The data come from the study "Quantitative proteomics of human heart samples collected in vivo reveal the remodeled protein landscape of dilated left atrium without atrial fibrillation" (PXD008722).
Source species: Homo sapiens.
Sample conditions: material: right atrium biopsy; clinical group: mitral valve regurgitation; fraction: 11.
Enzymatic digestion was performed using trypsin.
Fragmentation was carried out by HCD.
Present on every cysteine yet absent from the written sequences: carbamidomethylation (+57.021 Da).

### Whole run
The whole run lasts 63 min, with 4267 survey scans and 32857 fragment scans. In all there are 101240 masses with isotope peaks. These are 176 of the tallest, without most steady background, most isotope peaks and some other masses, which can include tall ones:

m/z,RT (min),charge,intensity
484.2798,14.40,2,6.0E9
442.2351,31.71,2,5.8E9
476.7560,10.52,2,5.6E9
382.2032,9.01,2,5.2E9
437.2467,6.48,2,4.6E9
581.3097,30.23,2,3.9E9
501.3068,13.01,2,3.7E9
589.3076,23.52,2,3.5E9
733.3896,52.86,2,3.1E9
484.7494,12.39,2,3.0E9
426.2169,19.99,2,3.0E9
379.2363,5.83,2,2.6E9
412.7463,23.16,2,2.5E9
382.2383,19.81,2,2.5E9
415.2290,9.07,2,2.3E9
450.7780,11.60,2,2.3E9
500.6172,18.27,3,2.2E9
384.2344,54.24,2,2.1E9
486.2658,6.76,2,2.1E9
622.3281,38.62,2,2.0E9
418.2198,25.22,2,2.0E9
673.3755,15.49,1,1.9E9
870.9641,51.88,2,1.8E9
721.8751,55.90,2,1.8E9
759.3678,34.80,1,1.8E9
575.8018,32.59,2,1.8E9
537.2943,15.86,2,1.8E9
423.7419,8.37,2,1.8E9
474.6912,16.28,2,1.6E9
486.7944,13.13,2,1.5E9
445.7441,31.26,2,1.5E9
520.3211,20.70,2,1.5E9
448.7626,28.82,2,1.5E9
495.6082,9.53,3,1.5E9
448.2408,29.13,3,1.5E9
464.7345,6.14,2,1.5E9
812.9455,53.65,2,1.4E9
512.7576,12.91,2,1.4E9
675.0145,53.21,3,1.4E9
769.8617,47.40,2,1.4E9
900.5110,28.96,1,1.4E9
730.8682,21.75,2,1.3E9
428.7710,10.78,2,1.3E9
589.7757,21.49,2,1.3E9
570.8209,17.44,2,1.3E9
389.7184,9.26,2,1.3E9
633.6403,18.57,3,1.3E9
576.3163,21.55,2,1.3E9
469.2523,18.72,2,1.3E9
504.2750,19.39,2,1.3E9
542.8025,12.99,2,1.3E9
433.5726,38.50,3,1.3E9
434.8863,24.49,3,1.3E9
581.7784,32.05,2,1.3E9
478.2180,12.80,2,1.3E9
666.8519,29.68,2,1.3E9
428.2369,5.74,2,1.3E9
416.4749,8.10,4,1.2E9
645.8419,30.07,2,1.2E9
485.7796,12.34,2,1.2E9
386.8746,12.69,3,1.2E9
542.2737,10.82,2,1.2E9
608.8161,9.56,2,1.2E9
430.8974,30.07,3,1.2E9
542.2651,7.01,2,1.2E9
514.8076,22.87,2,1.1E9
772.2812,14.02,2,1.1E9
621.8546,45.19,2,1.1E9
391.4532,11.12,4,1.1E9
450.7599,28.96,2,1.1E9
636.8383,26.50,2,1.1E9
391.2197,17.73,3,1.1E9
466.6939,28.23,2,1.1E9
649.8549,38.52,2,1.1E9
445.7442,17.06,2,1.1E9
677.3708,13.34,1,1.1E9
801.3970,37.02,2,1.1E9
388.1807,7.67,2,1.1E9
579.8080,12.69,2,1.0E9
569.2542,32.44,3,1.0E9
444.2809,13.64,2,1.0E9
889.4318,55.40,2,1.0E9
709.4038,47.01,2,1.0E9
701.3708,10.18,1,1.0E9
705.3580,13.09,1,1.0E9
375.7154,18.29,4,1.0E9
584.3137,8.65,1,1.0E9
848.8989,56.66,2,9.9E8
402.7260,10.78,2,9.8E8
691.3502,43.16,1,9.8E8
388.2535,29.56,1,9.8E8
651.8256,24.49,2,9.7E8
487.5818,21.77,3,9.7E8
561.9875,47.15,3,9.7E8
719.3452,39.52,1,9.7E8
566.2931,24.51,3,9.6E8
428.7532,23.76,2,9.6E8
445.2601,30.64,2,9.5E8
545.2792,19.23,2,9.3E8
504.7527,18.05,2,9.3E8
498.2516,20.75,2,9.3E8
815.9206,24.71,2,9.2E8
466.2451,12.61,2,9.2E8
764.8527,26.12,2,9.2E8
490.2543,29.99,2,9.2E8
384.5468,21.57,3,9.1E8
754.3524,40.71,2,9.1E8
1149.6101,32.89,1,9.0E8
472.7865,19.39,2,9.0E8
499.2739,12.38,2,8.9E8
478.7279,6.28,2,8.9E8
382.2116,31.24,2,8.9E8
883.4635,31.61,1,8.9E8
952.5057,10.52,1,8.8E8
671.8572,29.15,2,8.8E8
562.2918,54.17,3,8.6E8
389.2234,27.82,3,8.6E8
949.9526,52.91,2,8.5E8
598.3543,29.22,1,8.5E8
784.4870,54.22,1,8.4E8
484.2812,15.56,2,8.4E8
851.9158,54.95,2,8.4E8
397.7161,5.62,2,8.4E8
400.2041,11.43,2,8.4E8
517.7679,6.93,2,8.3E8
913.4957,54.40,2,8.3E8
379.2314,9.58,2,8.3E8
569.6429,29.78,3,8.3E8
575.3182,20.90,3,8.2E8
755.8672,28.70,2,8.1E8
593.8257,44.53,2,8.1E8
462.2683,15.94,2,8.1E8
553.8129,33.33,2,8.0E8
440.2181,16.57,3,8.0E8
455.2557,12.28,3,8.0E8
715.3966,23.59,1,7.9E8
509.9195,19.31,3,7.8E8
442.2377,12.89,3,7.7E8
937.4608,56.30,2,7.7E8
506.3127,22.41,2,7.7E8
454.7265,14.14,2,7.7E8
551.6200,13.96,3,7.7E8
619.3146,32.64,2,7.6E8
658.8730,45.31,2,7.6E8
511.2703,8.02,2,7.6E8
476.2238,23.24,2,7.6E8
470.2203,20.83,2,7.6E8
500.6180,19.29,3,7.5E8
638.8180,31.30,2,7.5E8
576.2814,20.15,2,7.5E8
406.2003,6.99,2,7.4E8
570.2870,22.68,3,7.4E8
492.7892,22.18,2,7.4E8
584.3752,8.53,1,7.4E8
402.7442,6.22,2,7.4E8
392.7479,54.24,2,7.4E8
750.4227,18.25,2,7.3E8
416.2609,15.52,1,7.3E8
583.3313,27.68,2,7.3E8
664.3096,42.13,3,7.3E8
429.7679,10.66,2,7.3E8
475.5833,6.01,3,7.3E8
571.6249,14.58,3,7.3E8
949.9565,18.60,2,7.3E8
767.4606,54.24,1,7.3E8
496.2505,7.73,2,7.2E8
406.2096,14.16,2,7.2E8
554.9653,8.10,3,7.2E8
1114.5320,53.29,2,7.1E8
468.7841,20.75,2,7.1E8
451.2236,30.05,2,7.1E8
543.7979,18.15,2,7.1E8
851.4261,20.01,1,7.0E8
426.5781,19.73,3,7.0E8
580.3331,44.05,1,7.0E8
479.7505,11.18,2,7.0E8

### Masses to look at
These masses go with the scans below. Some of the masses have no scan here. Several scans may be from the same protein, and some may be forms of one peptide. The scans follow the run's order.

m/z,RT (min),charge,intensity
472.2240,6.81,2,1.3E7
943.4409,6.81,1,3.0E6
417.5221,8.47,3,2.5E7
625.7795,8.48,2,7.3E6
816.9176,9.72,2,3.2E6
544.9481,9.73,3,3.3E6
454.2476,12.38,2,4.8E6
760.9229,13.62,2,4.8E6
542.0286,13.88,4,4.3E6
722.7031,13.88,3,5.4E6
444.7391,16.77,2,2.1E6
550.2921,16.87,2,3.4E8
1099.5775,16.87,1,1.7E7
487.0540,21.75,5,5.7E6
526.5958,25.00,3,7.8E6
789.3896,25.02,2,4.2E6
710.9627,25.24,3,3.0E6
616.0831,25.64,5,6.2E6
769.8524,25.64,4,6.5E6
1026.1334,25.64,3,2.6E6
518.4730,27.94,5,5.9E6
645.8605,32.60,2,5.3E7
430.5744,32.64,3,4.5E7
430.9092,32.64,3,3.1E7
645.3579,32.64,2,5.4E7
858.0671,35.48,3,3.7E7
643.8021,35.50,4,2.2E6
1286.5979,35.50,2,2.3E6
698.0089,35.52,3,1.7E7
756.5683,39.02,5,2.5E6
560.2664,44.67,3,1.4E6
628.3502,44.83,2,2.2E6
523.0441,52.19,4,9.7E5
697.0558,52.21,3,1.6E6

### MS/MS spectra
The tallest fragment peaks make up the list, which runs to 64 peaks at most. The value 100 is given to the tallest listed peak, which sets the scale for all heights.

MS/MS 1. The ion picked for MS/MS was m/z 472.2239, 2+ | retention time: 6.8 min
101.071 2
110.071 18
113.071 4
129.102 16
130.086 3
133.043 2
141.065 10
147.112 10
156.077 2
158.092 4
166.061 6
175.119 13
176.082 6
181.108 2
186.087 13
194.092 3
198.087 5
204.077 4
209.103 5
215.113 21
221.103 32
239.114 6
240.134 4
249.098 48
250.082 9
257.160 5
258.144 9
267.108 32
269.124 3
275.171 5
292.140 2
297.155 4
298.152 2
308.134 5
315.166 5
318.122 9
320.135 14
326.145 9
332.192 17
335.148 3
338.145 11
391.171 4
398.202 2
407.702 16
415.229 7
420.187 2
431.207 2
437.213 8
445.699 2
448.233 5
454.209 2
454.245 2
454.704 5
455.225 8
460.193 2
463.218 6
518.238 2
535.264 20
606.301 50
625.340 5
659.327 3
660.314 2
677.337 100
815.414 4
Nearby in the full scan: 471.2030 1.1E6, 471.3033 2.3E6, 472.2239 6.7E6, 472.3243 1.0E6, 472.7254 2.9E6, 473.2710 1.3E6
Plausible peptides:
* EHAASLCR (confidence 99%)
From: COMM domain-containing protein 4 (COMMD4, Q9H0A8)
Explained peaks:
ion	m/z
imm. H	110.071
imm. C(cam)	133.043
y1-NH3	158.092
y1	175.119
internal-HA-CO	181.108
internal-HA	209.103
a2	239.114
b2-H2O	249.098
b2	267.108
y2-NH3	318.122
b3-H2O	320.135
y2	335.148
b3	338.145
b4-H2O	391.171
y7 2+	407.702
y3-NH3	431.207
y3	448.233
p-H2O 2+	463.218
y4-NH3	518.238
y4	535.264
y5	606.301
y6-H2O	659.327
y6-NH3	660.314
y6	677.337

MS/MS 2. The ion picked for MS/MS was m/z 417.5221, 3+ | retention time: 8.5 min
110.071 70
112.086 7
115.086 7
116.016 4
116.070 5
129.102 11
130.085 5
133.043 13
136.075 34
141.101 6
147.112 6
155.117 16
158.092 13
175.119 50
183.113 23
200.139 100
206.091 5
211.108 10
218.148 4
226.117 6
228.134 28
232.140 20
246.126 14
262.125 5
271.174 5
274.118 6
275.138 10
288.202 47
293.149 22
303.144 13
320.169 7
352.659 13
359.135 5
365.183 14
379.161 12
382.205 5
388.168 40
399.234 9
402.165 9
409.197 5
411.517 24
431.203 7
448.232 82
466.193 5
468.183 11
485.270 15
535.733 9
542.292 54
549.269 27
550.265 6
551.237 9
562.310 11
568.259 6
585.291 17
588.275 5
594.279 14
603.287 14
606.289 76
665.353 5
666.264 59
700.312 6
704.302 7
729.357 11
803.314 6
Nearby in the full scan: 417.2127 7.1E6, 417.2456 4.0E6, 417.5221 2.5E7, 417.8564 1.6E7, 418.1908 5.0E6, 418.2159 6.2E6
Plausible peptides:
* YRACDHCLR (confidence 99%)
From: Protein-lysine N-trimethyltransferase SMYD5 (SMYD5, Q6GMV2)
Explained peaks:
ion	m/z
imm. H	110.071
imm. R-NH3	112.086
imm. C(cam)	133.043
imm. Y	136.075
y1-NH3	158.092
y1	175.119
y2-NH3	271.174
y2	288.202
y4 2+	293.149
b2-NH3	303.144
b2	320.169
b6 2+	402.165
p-H2O 3+	411.517
y3-NH3	431.203
y3	448.232
y7 2+	466.193
y8-NH3 2+	535.733
b4	551.237
y4-NH3	568.259
y4	585.291
b5	666.264
y5	700.312

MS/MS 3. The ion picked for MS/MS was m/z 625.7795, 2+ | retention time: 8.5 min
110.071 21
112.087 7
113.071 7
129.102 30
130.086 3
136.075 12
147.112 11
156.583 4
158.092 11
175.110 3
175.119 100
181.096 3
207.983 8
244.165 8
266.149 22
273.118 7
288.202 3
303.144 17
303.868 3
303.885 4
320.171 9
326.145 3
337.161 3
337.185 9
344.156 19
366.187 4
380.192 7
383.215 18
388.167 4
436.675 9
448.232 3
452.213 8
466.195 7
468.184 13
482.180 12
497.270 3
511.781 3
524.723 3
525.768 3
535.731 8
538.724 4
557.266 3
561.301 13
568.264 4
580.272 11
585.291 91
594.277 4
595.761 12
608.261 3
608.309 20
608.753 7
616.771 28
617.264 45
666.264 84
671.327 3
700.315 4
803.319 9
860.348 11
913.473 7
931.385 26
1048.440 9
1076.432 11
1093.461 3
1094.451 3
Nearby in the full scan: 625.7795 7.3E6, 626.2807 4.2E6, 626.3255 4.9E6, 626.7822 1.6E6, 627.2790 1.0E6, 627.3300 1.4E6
The same neutral mass as scan 2, in a different charge state and at about the same time. Shared peaks include scan 2's b2, b5, y1, y2, y3, y4, y5 and y7 2+.
Plausible peptides:
* YRACDHCLR (confidence 99%)
From: Protein-lysine N-trimethyltransferase SMYD5 (SMYD5, Q6GMV2)
Explained peaks:
ion	m/z
imm. H	110.071
imm. R-NH3	112.087
imm. Y	136.075
y1-NH3	158.092
y1	175.119
y2	288.202
b2-NH3	303.144
b2	320.171
y3	448.232
y7 2+	466.195
b7 2+	482.180
y8-NH3 2+	535.731
b8 2+	538.724
y4-NH3	568.264
y4	585.291
p-H2O 2+	616.771
p-NH3 2+	617.264
b5	666.264
y5	700.315
b6	803.319
y6	860.348
y7	931.385
a8	1048.440
b8	1076.432

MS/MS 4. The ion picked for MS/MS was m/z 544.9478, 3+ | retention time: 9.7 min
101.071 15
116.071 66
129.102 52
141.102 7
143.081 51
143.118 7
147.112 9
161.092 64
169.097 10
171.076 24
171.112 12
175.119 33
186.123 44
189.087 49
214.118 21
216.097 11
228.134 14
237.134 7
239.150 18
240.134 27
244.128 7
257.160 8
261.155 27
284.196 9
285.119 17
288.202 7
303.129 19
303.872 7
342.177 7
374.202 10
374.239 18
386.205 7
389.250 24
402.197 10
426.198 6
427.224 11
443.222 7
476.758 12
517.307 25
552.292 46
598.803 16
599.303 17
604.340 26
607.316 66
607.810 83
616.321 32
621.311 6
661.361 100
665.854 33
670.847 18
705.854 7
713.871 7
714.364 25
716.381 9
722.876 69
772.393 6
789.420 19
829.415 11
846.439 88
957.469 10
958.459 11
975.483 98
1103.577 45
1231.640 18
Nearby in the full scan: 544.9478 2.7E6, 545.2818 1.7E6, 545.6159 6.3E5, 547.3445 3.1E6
Plausible peptides:
* STNVQKEGQGSQTLR (confidence 99%)
From: Proton-coupled zinc antiporter SLC30A9, mitochondrial (SLC30A9, Q6PML9)
Explained peaks:
ion	m/z
imm. Q	101.071
a2	161.092
b2-H2O	171.076
y1	175.119
y3-H2O 2+	186.123
b2	189.087
internal-NV	214.118
internal-TN	216.097
internal-VQ	228.134
internal-QK	257.160
b3-H2O	285.119
y2	288.202
b3	303.129
internal-NVQ	342.177
a4	374.202
y7-H2O 2+	386.205
y3	389.250
b4	402.197
internal-TNVQ	443.222
y4	517.307
y10 2+	552.292
y5	604.340
y11-H2O 2+	607.316
y11-NH3 2+	607.810
y11 2+	616.321
y6	661.361
y12 2+	665.854
y13-H2O 2+	713.871
y13-NH3 2+	714.364
y13 2+	722.876
y7-NH3	772.393
y7	789.420
y8-NH3	829.415
y8	846.439
y9-H2O	957.469
y9-NH3	958.459
y9	975.483
y10	1103.577
y11	1231.640

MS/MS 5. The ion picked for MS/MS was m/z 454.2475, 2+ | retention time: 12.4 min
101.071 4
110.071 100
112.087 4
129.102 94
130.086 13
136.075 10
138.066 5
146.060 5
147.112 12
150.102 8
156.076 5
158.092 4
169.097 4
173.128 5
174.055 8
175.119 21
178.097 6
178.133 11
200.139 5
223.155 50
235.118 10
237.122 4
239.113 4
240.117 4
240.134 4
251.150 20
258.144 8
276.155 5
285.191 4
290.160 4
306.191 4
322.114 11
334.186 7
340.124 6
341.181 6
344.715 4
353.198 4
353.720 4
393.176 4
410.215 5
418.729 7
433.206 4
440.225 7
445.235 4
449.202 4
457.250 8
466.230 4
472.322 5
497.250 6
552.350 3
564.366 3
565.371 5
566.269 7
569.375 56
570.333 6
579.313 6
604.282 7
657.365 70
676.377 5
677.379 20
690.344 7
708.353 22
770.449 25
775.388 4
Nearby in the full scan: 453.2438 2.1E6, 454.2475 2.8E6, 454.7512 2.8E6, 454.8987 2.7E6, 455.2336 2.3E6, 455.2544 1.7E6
Plausible peptides:
* AKELW[+3.9949]EK (confidence 40%)
From: Peroxiredoxin-like 2A (PRXL2A, Q9BRX8), if the peptide is right
Explained peaks:
ion	m/z
y1-H2O	129.102
y1-NH3	130.086
y1	147.112
b2	200.139
y2-H2O	258.144
y2	276.155
y4 2+	290.160
y6-NH3 2+	410.215
y6 2+	418.729
y3-NH3	449.202
y3	466.230
y4	579.313
y5-H2O	690.344
y5	708.353

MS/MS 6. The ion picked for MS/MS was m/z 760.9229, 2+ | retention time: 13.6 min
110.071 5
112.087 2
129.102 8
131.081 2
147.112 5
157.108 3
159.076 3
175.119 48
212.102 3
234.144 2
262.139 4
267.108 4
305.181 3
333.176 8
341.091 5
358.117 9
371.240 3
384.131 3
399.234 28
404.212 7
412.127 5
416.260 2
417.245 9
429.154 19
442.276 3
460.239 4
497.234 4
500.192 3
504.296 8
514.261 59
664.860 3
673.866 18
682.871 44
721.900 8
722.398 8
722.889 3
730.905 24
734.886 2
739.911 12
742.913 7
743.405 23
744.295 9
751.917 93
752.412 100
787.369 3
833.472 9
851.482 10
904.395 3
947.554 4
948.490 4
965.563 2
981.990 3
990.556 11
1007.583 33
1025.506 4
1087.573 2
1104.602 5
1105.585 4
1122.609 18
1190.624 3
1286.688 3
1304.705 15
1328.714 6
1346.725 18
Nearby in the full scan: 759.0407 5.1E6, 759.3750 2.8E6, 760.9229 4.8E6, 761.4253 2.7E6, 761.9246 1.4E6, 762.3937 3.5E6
Plausible peptides:
* RLEN[+0.9840]NHAQLLRR (confidence 65%)
From: Caveolae-associated protein 2 (CAVIN2, O95810), if the peptide is right
Explained peaks:
ion	m/z
imm. H	110.071
imm. R-NH3	112.087
y1-H2O	157.108
y1	175.119
a3	371.240
b3	399.234
b4-NH3	497.234
y8 2+	504.296
b4	514.261
b11-H2O 2+	664.860
b11 2+	673.866
y11 2+	682.871
p-H2O 2+	751.917
p-NH3 2+	752.412
y8-NH3	990.556
y8	1007.583
y9-NH3	1105.585
y9	1122.609
b10	1190.624
b11-H2O	1328.714
b11	1346.725

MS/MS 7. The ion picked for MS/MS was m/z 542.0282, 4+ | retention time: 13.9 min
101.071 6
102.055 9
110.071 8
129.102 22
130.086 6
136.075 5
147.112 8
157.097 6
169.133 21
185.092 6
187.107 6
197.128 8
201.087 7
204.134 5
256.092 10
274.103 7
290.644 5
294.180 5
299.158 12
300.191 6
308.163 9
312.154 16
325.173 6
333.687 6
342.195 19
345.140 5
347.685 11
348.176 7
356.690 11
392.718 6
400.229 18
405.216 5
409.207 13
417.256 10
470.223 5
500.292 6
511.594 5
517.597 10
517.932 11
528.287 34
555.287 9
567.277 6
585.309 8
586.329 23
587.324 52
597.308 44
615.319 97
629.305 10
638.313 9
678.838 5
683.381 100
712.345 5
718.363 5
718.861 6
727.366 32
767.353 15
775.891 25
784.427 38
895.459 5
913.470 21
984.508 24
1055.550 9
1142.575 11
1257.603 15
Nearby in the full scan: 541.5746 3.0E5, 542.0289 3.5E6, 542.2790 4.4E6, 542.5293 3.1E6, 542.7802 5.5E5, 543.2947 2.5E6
Plausible peptides:
* TRAAQSPPVDSAAETPPREGK (confidence 99%)
From: Heat shock protein beta-3 (HSPB3, Q12988)
Explained peaks:
ion	m/z
imm. Q	101.071
imm. E	102.055
y1-H2O	129.102
y1-NH3	130.086
y1	147.112
internal-SP-CO	157.097
internal-PV-CO	169.133
internal-SP	185.092
y2-NH3	187.107
internal-PV	197.128
internal-AE	201.087
y2	204.134
internal-DSA-H2O	256.092
internal-DSA	274.103
internal-PPV	294.180
b6-H2O 2+	299.158
b6 2+	308.163
internal-PVD	312.154
y6 2+	342.195
internal-DSAA	345.140
b7-H2O 2+	347.685
b7-NH3 2+	348.176
b7 2+	356.690
y7 2+	392.718
b4	400.229
b8 2+	405.216
internal-PPVD	409.207
internal-PVDSA	470.223
a5	500.292
y15 3+	517.597
y15 3+ isotope	517.932
b5	528.287
internal-PPVDSA	567.277
y5	586.329
a6	587.324
b6-H2O	597.308
b6	615.319
y12 2+	629.305
y13 2+	678.838
y6	683.381
y14-H2O 2+	718.363
y14-H2O 2+ isotope	718.861
y14 2+	727.366
y15 2+	775.891
y7	784.427
y8-H2O	895.459
y8	913.470
y9	984.508
y10	1055.550
y11	1142.575
y12	1257.603

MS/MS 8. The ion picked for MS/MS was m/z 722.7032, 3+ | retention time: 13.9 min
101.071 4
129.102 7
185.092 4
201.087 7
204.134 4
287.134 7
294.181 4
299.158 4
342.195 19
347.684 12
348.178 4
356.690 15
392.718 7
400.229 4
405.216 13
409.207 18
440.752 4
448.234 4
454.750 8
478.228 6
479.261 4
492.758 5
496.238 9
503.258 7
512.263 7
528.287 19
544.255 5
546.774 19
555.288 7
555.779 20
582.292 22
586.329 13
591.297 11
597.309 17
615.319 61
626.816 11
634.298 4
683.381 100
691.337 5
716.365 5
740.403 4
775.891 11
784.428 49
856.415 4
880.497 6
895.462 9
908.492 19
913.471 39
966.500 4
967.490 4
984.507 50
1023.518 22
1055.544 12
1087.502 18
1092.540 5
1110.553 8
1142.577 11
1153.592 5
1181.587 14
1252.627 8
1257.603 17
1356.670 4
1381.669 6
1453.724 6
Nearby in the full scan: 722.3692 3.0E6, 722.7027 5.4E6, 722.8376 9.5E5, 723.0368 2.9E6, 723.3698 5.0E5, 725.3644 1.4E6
Plausible peptides:
* TRAAQSPPVDSAAETPPREGK picked at isotope +1 (confidence 98%)
From: Heat shock protein beta-3 (HSPB3, Q12988)
Explained peaks:
ion	m/z
imm. Q	101.071
y1-H2O	129.102
internal-SP	185.092
internal-AE	201.087
y2	204.134
internal-AQS	287.134
internal-PPV	294.181
b6-H2O 2+	299.158
y6 2+	342.195
b7-H2O 2+	347.684
b7-NH3 2+	348.178
b7 2+	356.690
y7 2+	392.718
b4	400.229
b8 2+	405.216
internal-PPVD	409.207
y8-H2O 2+	448.234
b9 2+	454.750
y9 2+	492.758
internal-PPVDS	496.238
b10-H2O 2+	503.258
b10 2+	512.263
b5	528.287
b11-H2O 2+	546.774
b11 2+	555.779
b12-H2O 2+	582.292
y5	586.329
b12 2+	591.297
b6-H2O	597.309
b6	615.319
b13 2+	626.816
y6	683.381
b14 2+	691.337
p-H2O 3+	716.365
y15 2+	775.891
y7	784.428
a9	880.497
y8-H2O	895.462
b9	908.492
y8	913.471
y9-H2O	966.500
y9-NH3	967.490
y9	984.507
b10	1023.518
y10	1055.544
b11-H2O	1092.540
b11	1110.553
y11	1142.577
a12	1153.592
b12	1181.587
b13	1252.627
y12	1257.603
y13	1356.670
b14	1381.669
y14	1453.724

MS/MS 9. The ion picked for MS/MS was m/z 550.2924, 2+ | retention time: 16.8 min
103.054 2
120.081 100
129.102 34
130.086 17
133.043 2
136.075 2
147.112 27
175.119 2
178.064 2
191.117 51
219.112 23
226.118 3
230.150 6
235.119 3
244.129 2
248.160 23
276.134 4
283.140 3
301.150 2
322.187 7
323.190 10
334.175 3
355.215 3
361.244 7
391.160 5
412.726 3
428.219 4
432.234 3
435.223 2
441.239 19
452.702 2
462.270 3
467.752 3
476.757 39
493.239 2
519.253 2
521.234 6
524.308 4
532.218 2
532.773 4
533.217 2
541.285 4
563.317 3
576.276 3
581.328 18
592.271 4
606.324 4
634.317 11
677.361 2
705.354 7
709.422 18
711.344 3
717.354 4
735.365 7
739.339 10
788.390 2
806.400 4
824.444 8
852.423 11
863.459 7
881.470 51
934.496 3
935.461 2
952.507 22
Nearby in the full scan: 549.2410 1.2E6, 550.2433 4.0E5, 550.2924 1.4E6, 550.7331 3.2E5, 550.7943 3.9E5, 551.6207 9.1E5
Plausible peptides:
* FAGDKGYLTK (confidence 99%)
From: Protein S100-A10 (S100A10, P60903)
Explained peaks:
ion	m/z
imm. F	120.081
y1-H2O	129.102
y1-NH3	130.086
imm. Y	136.075
y1	147.112
a2	191.117
b2	219.112
y2-H2O	230.150
internal-DK	244.129
y2	248.160
b3	276.134
internal-GDK	301.150
internal-GYL	334.175
y6 2+	355.215
y3	361.244
b4	391.160
y7 2+	412.726
y8-H2O 2+	432.234
internal-GYLT	435.223
y8 2+	441.239
internal-KGYL	462.270
y9-H2O 2+	467.752
y9 2+	476.757
b5	519.253
y4	524.308
p-H2O 2+	541.285
y5-H2O	563.317
b6	576.276
y5	581.328
y6	709.422
a7	711.344
b7	739.339
y7	824.444
b8	852.423
y8-H2O	863.459
y8	881.470
y9-H2O	934.496
b9-H2O	935.461
y9	952.507

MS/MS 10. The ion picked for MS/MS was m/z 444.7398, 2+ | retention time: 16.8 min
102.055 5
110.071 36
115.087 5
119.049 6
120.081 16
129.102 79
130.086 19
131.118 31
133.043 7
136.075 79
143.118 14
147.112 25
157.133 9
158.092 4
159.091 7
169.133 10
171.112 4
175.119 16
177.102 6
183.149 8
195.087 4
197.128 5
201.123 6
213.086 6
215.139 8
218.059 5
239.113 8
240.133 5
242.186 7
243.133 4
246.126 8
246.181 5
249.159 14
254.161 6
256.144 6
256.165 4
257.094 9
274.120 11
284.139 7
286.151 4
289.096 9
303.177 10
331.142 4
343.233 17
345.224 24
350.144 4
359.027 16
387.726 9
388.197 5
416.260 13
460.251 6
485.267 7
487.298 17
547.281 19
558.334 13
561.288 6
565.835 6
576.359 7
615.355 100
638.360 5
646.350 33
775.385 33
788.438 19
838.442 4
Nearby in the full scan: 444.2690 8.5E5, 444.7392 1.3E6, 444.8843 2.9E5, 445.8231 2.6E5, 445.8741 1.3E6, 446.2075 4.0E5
Plausible peptides:
* LCGAALGAR (confidence 99%)
From: Ras-associating and dilute domain-containing protein (RADIL, Q96JH8)
Explained peaks:
ion	m/z
imm. C(cam)	133.043
y1-NH3	158.092
y1	175.119
a2	246.126
internal-AAL	256.165
b2	274.120
y3-NH3	286.151
internal-CGA	289.096
y3	303.177
b3	331.142
y8 2+	388.197
y4	416.260
y5	487.298
y6	558.334
y7	615.355
y8	775.385

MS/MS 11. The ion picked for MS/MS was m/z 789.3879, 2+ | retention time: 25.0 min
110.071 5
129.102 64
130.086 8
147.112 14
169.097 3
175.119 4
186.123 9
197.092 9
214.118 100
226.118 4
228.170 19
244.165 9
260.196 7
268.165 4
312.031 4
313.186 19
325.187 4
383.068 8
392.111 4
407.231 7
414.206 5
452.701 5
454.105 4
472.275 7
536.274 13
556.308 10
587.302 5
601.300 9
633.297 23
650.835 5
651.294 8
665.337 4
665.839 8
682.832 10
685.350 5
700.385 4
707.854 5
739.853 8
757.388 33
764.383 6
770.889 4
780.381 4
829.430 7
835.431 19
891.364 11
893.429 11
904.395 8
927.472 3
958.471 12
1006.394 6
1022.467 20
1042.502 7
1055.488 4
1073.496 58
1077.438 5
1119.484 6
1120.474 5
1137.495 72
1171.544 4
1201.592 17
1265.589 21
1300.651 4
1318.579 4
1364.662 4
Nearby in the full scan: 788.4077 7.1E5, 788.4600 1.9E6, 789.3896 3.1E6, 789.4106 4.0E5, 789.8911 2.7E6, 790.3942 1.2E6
Plausible peptides:
* VNVKN[+0.9840]EEIDEM[+15.9949]IK (confidence 99%)
From: Myosin regulatory light chain 2, ventricular/cardiac muscle isoform (MYL2, P10916)
Explained peaks:
ion	m/z
y1-H2O	129.102
y1-NH3	130.086
y1	147.112
a2	186.123
b2-NH3	197.092
b2	214.118
internal-VK	228.170
y2	260.196
b3	313.186
internal-DEM[+15.9949]	392.111
y3	407.231
y4-CH4SO	472.275
y4	536.274
b5	556.308
y5-CH4SO	587.302
y10-CH4SO 2+	601.300
y10 2+	633.297
y11-CH4SO 2+	650.835
y5	651.294
y11 2+	682.832
b6	685.350
y6-CH4SO	700.385
y12-CH4SO 2+	707.854
y12 2+	739.853
p-CH4SO 2+	757.388
y6	764.383
p-H2O 2+	780.381
y7-CH4SO	829.430
y7	893.429
b8	927.472
y8-CH4SO	958.471
y8	1022.467
b9	1042.502
y9-CH4SO	1073.496
y9-H2O	1119.484
y9-NH3	1120.474
y9	1137.495
b10	1171.544
y10-CH4SO	1201.592
y10	1265.589
y11-CH4SO	1300.651
b11	1318.579
y11	1364.662

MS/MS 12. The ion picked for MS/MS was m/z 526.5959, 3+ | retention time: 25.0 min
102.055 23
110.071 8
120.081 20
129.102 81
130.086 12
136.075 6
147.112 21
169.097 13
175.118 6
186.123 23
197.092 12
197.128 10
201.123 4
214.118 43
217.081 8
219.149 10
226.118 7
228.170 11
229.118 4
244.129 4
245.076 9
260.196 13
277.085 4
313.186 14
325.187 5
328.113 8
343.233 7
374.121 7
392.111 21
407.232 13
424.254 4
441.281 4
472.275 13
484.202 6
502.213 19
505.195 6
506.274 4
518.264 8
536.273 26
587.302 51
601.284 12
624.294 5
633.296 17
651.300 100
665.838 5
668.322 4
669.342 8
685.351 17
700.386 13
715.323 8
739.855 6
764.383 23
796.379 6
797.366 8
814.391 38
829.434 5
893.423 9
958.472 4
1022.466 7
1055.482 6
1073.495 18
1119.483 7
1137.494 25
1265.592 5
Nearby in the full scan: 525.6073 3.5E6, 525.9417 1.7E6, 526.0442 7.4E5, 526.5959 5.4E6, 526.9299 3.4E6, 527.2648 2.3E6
Same neutral mass as scan 11, at another charge and at about the same time. Recurring here: that scan's y5, y6, y7, y8, y9, y10, y10 2+ and y12 2+.
Plausible peptides:
* VNVKN[+0.9840]EEIDEM[+15.9949]IK (confidence 98%)
From: Myosin regulatory light chain 2, ventricular/cardiac muscle isoform (MYL2, P10916)
Explained peaks:
ion	m/z
imm. E	102.055
y1-H2O	129.102
y1-NH3	130.086
y1	147.112
a2	186.123
b2-NH3	197.092
internal-ID-CO	201.123
b2	214.118
internal-N[+0.9840]E-CO	217.081
internal-VK	228.170
internal-ID	229.118
internal-KN[+0.9840]	244.129
internal-N[+0.9840]E	245.076
y2	260.196
internal-EM[+15.9949]	277.085
b3	313.186
y3-CH4SO	343.233
internal-N[+0.9840]EE	374.121
internal-DEM[+15.9949]	392.111
y3	407.232
b4-NH3	424.254
b4	441.281
y4-CH4SO	472.275
internal-KN[+0.9840]EE	502.213
internal-IDEM[+15.9949]	505.195
y4-H2O	518.264
y4	536.273
y5-CH4SO	587.302
y10-H2O 2+	624.294
y10 2+	633.296
y5	651.300
b6-NH3	668.322
b6	685.351
y6-CH4SO	700.386
y12 2+	739.855
y6	764.383
b7-H2O	796.379
b7-NH3	797.366
b7	814.391
y7	893.423
y8-CH4SO	958.472
y8	1022.466
y9-CH4SO	1073.495
y9-H2O	1119.483
y9	1137.494
y10	1265.592

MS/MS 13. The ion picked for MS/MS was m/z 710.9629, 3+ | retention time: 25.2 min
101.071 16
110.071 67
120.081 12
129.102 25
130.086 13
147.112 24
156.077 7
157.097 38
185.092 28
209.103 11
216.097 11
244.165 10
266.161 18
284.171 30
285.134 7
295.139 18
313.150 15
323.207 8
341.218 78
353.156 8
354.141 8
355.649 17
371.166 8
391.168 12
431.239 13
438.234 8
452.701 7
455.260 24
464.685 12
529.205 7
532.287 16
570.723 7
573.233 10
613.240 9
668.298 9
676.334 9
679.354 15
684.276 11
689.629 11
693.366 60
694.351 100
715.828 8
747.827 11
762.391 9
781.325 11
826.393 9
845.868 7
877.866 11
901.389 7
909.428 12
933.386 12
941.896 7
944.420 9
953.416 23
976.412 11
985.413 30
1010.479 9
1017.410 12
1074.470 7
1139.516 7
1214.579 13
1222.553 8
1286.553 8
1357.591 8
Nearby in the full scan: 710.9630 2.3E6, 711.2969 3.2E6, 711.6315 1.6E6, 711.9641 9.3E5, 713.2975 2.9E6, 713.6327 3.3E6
Plausible peptides:
* PSQMEHAM[+15.9949]ETM[+31.9898]MFTFHK (confidence 50%)
* PSQMEHAM[+15.9949]ETMM[+31.9898]FTFHK (confidence 35%)
Positional isomers that this scan does not fully resolve.
From: Protein S100-A10 (S100A10, P60903)
Explained peaks for the first candidate:
ion	m/z
imm. Q	101.071
imm. H	110.071
imm. F	120.081
y1-H2O	129.102
y1-NH3	130.086
y1	147.112
a2	157.097
b2	185.092
y2-H2O	266.161
y2	284.171
b3-H2O	295.139
b3	313.150
b6 2+	355.649
b7 2+	391.168
y3	431.239
b8 2+	464.685
b9 2+	529.205
y4	532.287
b10-H2O 2+	570.723
b5	573.233
y5	679.354
p-CH4SO 3+	689.629
b7	781.325
y16-CH4SO 2+	985.413
y16 2+	1017.410
y8	1074.470
y10-CH4SO	1286.553
y11-CH4SO	1357.591

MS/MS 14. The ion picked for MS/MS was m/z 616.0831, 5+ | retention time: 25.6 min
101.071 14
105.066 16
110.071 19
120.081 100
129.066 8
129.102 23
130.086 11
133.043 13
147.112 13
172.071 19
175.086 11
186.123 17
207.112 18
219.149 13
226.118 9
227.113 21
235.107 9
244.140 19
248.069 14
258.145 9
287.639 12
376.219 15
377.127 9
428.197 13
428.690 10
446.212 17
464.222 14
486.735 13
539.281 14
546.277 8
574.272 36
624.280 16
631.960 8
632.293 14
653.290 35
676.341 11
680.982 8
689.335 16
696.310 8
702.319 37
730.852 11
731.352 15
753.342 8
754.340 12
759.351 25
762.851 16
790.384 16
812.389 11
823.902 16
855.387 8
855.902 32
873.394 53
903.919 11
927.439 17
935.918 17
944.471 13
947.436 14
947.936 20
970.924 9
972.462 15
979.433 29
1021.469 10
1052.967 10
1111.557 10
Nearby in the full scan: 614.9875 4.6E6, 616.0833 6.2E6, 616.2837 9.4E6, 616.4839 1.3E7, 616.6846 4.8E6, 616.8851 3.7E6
Plausible peptides:
* SRW[+15.9949]QQGNVFSCSVM[+15.9949]HEALHNHYTQK (confidence 90%)
From: Immunoglobulin heavy constant gamma 2 (IGHG2, P01859) (or a close relative)
Explained peaks:
ion	m/z
imm. Q	101.071
imm. H	110.071
imm. F	120.081
y1-H2O	129.102
y1-NH3	130.086
imm. C(cam)	133.043
y1	147.112
internal-GN	172.071
internal-FS-CO	207.112
y5 3+	226.118
b2-NH3	227.113
internal-FS	235.107
b2	244.140
internal-SC	248.069
y2-NH3	258.145
b4 2+	287.639
y3	376.219
b7-NH3 2+	428.690
b3	446.212
y7 2+	464.222
b8 2+	486.735
y4	539.281
a4	546.277
b4	574.272
y15 3+	624.280
y16 3+	653.290
y5	676.341
y11 2+	689.335
y12-CH4SO 2+	730.852
a6	731.352
y12-NH3 2+	754.340
b6	759.351
y12 2+	762.851
y6	790.384
y13 2+	812.389
y14-CH4SO 2+	823.902
b7-H2O	855.387
y14 2+	855.902
b7	873.394
y15-CH4SO 2+	903.919
y7	927.439
y15 2+	935.918
a8	944.471
y16-CH4SO 2+	947.436
y16-CH4SO 2+ isotope	947.936
y16-NH3 2+	970.924
b8	972.462
y16 2+	979.433
y17 2+	1052.967
y9	1111.557

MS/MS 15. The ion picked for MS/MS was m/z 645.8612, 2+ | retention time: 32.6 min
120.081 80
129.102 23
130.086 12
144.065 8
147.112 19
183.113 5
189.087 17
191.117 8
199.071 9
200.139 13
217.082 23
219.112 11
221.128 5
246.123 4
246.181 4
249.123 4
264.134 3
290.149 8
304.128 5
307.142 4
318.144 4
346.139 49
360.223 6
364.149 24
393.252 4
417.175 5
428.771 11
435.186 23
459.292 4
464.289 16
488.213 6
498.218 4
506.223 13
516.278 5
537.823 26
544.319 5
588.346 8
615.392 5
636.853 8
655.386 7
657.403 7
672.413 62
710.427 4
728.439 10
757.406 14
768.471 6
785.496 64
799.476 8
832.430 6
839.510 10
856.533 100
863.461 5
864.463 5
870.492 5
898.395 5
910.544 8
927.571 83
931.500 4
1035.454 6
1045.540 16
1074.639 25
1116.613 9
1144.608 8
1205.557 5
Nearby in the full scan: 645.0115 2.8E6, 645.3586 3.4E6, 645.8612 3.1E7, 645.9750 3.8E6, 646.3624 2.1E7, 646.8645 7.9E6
Plausible peptides:
* DTFAALGRVNVK (confidence 99%)
From: Myosin regulatory light chain 2, ventricular/cardiac muscle isoform (MYL2, P10916)
Explained peaks:
ion	m/z
imm. F	120.081
y1-H2O	129.102
y1-NH3	130.086
y1	147.112
a2	189.087
internal-FA-CO	191.117
b2-H2O	199.071
b2	217.082
internal-FA	219.112
internal-TF-CO	221.128
y2	246.181
internal-TF	249.123
internal-FAA	290.149
b3-H2O	346.139
y3	360.223
b3	364.149
y7 2+	393.252
b4-H2O	417.175
y8 2+	428.771
b4	435.186
y4	459.292
y9 2+	464.289
b5-H2O	488.213
b5	506.223
y10 2+	537.823
y11 2+	588.346
y5	615.392
p-H2O 2+	636.853
y6-NH3	655.386
y6	672.413
y7-NH3	768.471
y7	785.496
b8	832.430
y8-NH3	839.510
y8	856.533
y9-NH3	910.544
y9	927.571
b9	931.500
b10	1045.540
y10	1074.639
a11	1116.613
b11	1144.608

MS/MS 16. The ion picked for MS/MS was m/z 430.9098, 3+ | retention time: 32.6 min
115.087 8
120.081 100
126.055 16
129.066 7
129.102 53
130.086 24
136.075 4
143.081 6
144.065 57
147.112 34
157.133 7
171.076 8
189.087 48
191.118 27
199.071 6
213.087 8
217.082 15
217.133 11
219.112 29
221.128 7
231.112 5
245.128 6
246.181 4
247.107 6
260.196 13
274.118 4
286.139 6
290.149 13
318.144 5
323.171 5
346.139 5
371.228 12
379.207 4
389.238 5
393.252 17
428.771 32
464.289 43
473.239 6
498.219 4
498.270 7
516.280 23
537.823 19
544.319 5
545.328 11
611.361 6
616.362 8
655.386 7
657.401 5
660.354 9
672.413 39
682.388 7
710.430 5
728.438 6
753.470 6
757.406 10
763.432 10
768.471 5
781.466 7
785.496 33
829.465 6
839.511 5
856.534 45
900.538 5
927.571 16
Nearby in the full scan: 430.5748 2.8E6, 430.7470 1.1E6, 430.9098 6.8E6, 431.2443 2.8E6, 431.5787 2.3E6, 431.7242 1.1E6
The same neutral mass as scan 15, in a different charge state and at about the same time. The peaks in common include scan 15's y6, y7, y7 2+, y8, y8 2+, y9, y9 2+ and y10 2+.
Plausible peptides:
* DTFAALGRVNVK (confidence 99%)
From: Myosin regulatory light chain 2, ventricular/cardiac muscle isoform (MYL2, P10916)
Explained peaks:
ion	m/z
internal-AA-CO	115.087
imm. F	120.081
y1-H2O	129.102
y1-NH3	130.086
internal-AA	143.081
y1	147.112
a2	189.087
internal-FA-CO	191.118
b2-H2O	199.071
b2	217.082
internal-FA	219.112
y2	246.181
internal-FAA	290.149
b3-H2O	346.139
y7 2+	393.252
y8 2+	428.771
y9 2+	464.289
y10 2+	537.823
y6-NH3	655.386
y6	672.413
y7-NH3	768.471
y7	785.496
y8-NH3	839.511
y8	856.534
y9	927.571

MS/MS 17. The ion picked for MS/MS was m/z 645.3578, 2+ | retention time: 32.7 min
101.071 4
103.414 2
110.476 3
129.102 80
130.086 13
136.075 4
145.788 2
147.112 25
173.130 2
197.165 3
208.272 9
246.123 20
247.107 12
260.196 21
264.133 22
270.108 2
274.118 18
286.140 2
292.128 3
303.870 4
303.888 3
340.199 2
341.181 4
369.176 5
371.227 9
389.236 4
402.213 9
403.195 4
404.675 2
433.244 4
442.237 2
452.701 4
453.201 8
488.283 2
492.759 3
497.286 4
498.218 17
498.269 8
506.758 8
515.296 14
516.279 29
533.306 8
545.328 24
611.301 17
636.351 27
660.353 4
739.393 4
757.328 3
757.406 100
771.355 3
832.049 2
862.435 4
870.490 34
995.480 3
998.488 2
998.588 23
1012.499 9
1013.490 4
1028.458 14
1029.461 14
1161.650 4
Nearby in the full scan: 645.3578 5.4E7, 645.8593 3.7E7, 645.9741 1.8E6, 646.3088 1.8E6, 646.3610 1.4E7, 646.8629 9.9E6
Plausible peptides:
* QYKLPDGVEIK (confidence 99%)
From: Heat shock protein beta-3 (HSPB3, Q12988)
Explained peaks:
ion	m/z
a1	101.071
y1-H2O	129.102
y1-NH3	130.086
imm. Y	136.075
y1	147.112
y2	260.196
a2	264.133
internal-PDG	270.108
b2-H2O	274.118
internal-GVE	286.140
b2	292.128
internal-PDGV	369.176
y3-H2O	371.227
y3	389.236
b3-H2O	402.213
b3-NH3	403.195
b8-H2O 2+	442.237
internal-PDGVE	498.218
b9-H2O 2+	506.758
b4-H2O	515.296
b4-NH3	516.279
b4	533.306
y5	545.328
internal-PDGVEI	611.301
p-H2O 2+	636.351
y6	660.353
y7-H2O	739.393
y7	757.406
y8	870.490
y9	998.588
b9-H2O	1012.499
b9-NH3	1013.490
y10	1161.650

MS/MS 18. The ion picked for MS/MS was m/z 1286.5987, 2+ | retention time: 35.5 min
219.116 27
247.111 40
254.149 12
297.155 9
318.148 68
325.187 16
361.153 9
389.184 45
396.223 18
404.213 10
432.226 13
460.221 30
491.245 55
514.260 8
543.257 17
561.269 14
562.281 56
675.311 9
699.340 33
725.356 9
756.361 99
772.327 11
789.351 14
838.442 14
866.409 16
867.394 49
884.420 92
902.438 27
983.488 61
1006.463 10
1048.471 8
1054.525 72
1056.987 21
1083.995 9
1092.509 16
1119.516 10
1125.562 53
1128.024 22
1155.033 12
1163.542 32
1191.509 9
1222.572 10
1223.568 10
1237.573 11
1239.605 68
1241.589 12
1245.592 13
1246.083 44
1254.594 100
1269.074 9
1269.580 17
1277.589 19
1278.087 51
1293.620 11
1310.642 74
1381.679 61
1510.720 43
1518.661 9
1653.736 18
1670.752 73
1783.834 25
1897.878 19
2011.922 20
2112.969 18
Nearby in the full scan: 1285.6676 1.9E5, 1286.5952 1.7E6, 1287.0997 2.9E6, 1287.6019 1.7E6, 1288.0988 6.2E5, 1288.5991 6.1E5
Plausible peptides:
* M[+15.9949]VAAATNNLCEAANAAVQGHASQEK (confidence 99%)
From: Talin-1 (TLN1, Q9Y490)
Explained peaks:
ion	m/z
a2	219.116
b2	247.111
b3-CH4SO	254.149
b3	318.148
b4-CH4SO	325.187
b4	389.184
b5-CH4SO	396.223
y3	404.213
a5	432.226
b5	460.221
y4	491.245
b6-H2O	543.257
b6	561.269
y5	562.281
b7	675.311
y6	699.340
b8-CH4SO	725.356
y7	756.361
b8-NH3	772.327
b8	789.351
b9-CH4SO	838.442
y8-H2O	866.409
y8-NH3	867.394
y8	884.420
b9	902.438
y9	983.488
y19 2+	1006.463
y20-NH3 2+	1048.471
y10	1054.525
y20 2+	1056.987
y21-NH3 2+	1083.995
y21 2+	1092.509
y22-NH3 2+	1119.516
y11	1125.562
y22 2+	1128.024
y23-NH3 2+	1155.033
y23 2+	1163.542
b11	1191.509
y12-NH3	1222.572
y12-NH3 isotope	1223.568
y12	1239.605
p-CH4SO 2+	1254.594
b13-CH4SO	1269.580
p-H2O 2+	1277.589
p-NH3 2+	1278.087
y13-NH3	1293.620
y13	1310.642
y14	1381.679
y15	1510.720
b15	1518.661
y16-NH3	1653.736
y16	1670.752
y17	1783.834
y18	1897.878
y19	2011.922
y20	2112.969

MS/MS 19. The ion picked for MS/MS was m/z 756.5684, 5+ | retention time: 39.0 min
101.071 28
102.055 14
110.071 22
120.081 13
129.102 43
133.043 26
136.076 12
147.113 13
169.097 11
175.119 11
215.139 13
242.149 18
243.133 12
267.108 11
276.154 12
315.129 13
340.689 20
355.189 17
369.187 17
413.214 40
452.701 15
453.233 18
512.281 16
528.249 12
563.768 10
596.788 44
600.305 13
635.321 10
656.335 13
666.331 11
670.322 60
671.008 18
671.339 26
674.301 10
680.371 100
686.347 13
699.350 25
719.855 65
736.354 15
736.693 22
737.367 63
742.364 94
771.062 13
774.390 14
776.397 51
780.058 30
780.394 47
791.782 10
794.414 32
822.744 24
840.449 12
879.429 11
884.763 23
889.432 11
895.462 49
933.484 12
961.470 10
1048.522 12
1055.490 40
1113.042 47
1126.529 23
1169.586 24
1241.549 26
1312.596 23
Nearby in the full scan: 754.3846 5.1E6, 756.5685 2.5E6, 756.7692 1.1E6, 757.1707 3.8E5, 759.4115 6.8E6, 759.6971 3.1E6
Plausible peptides:
* SRVQEHPASAEFVLKGETEELQAN[+0.9840]ACTNPAVHEK picked at isotope +1 (confidence 90%)
From: Ubiquinone biosynthesis O-methyltransferase, mitochondrial (COQ3, Q9NZJ6)
Explained peaks:
ion	m/z
imm. Q	101.071
imm. E	102.055
imm. H	110.071
imm. F	120.081
y1-H2O	129.102
imm. C(cam)	133.043
y1	147.113
internal-PA	169.097
internal-EL-CO	215.139
internal-LQ	242.149
internal-EL	243.133
internal-EH	267.108
y2	276.154
internal-QAN[+0.9840]	315.129
y6 2+	340.689
b6 2+	369.187
y3	413.214
b8 2+	453.233
y4	512.281
y9 2+	528.249
y10 2+	563.768
b11 2+	596.788
b5	600.305
b18 3+	656.335
b12 2+	670.322
y6	680.371
b19 3+	699.350
b13 2+	719.855
b6	737.367
b20 3+	742.364
b14 2+	776.397
b21 3+	780.058
b21 3+ isotope	780.394
y7	794.414
b22 3+	822.744
b15 2+	840.449
b24 3+	884.763
y8	895.462
b17 2+	933.484
b19 2+	1048.522
y9	1055.490
b20 2+	1113.042
y10	1126.529
b21 2+	1169.586
y11	1241.549
y12	1312.596

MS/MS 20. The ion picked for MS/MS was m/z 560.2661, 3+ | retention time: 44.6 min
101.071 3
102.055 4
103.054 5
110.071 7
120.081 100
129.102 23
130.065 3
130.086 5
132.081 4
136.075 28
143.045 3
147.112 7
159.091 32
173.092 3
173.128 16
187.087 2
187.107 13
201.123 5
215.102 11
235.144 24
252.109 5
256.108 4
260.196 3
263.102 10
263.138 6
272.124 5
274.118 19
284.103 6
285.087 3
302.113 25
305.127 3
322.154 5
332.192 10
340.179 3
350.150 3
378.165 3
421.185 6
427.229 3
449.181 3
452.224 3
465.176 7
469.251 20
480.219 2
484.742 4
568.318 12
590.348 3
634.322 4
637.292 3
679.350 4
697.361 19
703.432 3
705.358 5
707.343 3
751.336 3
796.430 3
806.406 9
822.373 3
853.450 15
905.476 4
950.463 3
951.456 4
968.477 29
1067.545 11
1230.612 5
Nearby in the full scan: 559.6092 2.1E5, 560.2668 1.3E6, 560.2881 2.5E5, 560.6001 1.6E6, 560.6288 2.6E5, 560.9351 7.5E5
Plausible peptides:
* FN[+0.9840]WYVDGVEVHNAK (confidence 98%)
From: Immunoglobulin heavy constant gamma 2 (IGHG2, P01859) (or a close relative)
Explained peaks:
ion	m/z
imm. E	102.055
imm. H	110.071
imm. F	120.081
y1-H2O	129.102
y1-NH3	130.086
imm. Y	136.075
y1	147.112
imm. W	159.091
internal-VD-CO	187.107
y2-NH3	201.123
internal-VD	215.102
internal-YV-CO	235.144
internal-HN	252.109
b2	263.102
internal-YV	263.138
internal-VDG	272.124
internal-N[+0.9840]W-CO	274.118
internal-N[+0.9840]W	302.113
internal-WY-CO	322.154
y3	332.192
y6-H2O 2+	340.179
internal-WY	350.150
internal-YVD	378.165
a3	421.185
y8 2+	427.229
b3	449.181
y4-NH3	452.224
internal-N[+0.9840]WY	465.176
y4	469.251
internal-EVHN	480.219
y9 2+	484.742
y5	568.318
y6-H2O	679.350
y6	697.361
y7	796.430
y8	853.450
y9-H2O	950.463
y9-NH3	951.456
y9	968.477
y10	1067.545
y11	1230.612

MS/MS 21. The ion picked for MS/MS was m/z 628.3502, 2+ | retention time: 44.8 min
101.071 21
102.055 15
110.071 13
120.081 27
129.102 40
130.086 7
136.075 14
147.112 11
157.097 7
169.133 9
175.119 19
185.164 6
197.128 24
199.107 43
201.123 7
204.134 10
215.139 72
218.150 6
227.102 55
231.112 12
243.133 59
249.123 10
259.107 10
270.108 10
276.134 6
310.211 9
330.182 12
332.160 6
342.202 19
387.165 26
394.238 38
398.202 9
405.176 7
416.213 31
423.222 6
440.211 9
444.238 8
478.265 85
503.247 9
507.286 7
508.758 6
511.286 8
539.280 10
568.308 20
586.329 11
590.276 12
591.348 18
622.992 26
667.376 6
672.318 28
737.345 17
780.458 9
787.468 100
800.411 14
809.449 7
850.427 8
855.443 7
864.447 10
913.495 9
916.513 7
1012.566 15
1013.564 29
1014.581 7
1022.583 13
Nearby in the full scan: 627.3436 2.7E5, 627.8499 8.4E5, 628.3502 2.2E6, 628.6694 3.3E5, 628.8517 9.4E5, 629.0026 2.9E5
Plausible peptides:
* ELPEPVIPYAK (confidence 99%)
From: Rho GTPase-activating protein 24 (ARHGAP24, Q8N264)
Explained peaks:
ion	m/z
a1	102.055
y1-H2O	129.102
y1-NH3	130.086
imm. Y	136.075
y1	147.112
y2-NH3	201.123
a2	215.139
y2	218.150
b2	243.133
internal-PVI	310.211
internal-PYA	332.160
y7 2+	394.238
internal-PEPV	423.222
y4	478.265
y9 2+	507.286
y5	591.348
y7	787.468
y8	916.513
y9	1013.564

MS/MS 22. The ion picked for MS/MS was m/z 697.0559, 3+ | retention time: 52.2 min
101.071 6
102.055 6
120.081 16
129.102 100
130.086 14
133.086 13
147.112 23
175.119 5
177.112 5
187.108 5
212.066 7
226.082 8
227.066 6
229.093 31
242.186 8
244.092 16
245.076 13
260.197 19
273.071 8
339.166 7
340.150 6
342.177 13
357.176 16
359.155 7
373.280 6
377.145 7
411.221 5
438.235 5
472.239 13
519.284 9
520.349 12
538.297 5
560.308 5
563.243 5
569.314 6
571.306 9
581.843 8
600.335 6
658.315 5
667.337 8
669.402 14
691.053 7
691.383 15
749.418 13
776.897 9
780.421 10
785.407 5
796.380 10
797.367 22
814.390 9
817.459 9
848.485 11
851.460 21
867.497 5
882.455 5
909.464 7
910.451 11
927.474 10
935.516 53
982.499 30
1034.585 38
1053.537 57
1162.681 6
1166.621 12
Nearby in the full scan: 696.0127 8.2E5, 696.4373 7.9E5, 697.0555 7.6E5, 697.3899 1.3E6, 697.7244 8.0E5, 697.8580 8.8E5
Plausible peptides:
* QDLVKDDIKVSVNDFIIK (confidence 99%)
From: Pyruvate dehydrogenase protein X component, mitochondrial (PDHX, O00330)
Explained peaks:
ion	m/z
a1	101.071
imm. F	120.081
y1-H2O	129.102
y1-NH3	130.086
y1	147.112
internal-VS	187.108
b2-H2O	226.082
b2-NH3	227.066
y2-H2O	242.186
b2	244.092
y2	260.197
b3-H2O	339.166
b3-NH3	340.150
b3	357.176
internal-KDD	359.155
y3	373.280
internal-NDF	377.145
b4-H2O	438.235
internal-KDDI	472.239
b9-H2O 2+	519.284
y4	520.349
b10-NH3 2+	569.314
y10 2+	581.843
p-H2O 3+	691.053
p-NH3 3+	691.383
y6	749.418
b14-NH3 2+	776.897
b14 2+	785.407
b7-H2O	796.380
b7-NH3	797.367
b7	814.390
y14 2+	817.459
y7	848.485
b8-H2O	909.464
b8-NH3	910.451
b8	927.474
y8	935.516
y9	1034.585
y10	1162.681

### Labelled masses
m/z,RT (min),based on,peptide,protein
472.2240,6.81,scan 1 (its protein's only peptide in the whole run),EHAASLCR,COMMD4 (rests on one peptide)
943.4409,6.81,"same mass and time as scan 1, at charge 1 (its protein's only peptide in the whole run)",EHAASLCR,COMMD4 (rests on one peptide)
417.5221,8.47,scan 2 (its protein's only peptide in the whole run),YRACDHCLR,SMYD5 (rests on one peptide)
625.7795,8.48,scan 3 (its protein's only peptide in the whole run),YRACDHCLR,SMYD5 (rests on one peptide)
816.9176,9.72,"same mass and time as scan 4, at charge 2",STNVQKEGQGSQTLR,SLC30A9
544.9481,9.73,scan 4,STNVQKEGQGSQTLR,SLC30A9
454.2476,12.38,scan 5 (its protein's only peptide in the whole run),AKELW[+3.9949]EK (only a guess),"PRXL2A, if the peptide is right (rests on one peptide)"
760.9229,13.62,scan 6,RLEN[+0.9840]NHAQLLRR (uncertain),"CAVIN2, if the peptide is right"
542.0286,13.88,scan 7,TRAAQSPPVDSAAETPPREGK,HSPB3
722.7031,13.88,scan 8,TRAAQSPPVDSAAETPPREGK picked at isotope +1,HSPB3
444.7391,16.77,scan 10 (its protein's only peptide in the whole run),LCGAALGAR,RADIL (rests on one peptide)
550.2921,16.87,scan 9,FAGDKGYLTK,S100A10
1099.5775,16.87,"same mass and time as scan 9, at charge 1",FAGDKGYLTK,S100A10
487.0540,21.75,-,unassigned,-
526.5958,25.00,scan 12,VNVKN[+0.9840]EEIDEM[+15.9949]IK,MYL2
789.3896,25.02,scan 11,VNVKN[+0.9840]EEIDEM[+15.9949]IK,MYL2
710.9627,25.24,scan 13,PSQMEHAM[+15.9949]ETM[+31.9898]MFTFHK (site uncertain),S100A10
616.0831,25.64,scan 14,SRW[+15.9949]QQGNVFSCSVM[+15.9949]HEALHNHYTQK,IGHG2 (or a close relative)
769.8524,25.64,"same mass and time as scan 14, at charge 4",SRW[+15.9949]QQGNVFSCSVM[+15.9949]HEALHNHYTQK,IGHG2 (or a close relative)
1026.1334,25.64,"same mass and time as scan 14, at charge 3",SRW[+15.9949]QQGNVFSCSVM[+15.9949]HEALHNHYTQK,IGHG2 (or a close relative)
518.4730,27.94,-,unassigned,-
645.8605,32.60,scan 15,DTFAALGRVNVK,MYL2
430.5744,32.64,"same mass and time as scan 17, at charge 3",QYKLPDGVEIK,HSPB3
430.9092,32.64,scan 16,DTFAALGRVNVK,MYL2
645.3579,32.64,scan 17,QYKLPDGVEIK,HSPB3
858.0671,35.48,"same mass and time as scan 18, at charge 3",M[+15.9949]VAAATNNLCEAANAAVQGHASQEK,TLN1
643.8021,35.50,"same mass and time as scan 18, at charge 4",M[+15.9949]VAAATNNLCEAANAAVQGHASQEK,TLN1
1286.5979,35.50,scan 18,M[+15.9949]VAAATNNLCEAANAAVQGHASQEK,TLN1
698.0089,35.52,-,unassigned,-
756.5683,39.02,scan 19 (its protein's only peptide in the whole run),SRVQEHPASAEFVLKGETEELQAN[+0.9840]ACTNPAVHEK picked at isotope +1,COQ3 (rests on one peptide)
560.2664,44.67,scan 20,FN[+0.9840]WYVDGVEVHNAK,IGHG2 (or a close relative)
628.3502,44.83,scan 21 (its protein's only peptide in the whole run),ELPEPVIPYAK,ARHGAP24 (rests on one peptide)
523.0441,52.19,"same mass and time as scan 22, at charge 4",QDLVKDDIKVSVNDFIIK,PDHX
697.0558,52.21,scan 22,QDLVKDDIKVSVNDFIIK,PDHX

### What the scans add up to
- Scans 7, 8 and 17: 2 peptides of Heat shock protein beta-3 (HSPB3, Q12988). These scans cover residues 48-68 and 117-127 of its 150 residues.
- Scans 9 and 13: 2 peptides of Protein S100-A10 (S100A10, P60903). These scans cover residues 2-28 of its 97 residues.
- Scans 11, 12, 15 and 16: 2 peptides of Myosin regulatory light chain 2, ventricular/cardiac muscle isoform (MYL2, P10916). These scans cover residues 51-71 of its 166 residues.
- Scans 14 and 20: 2 peptides of Immunoglobulin heavy constant gamma 2 (IGHG2, P01859). These scans cover residues 154-167 and 294-318 of its 395 residues. Each could also come from a close relative.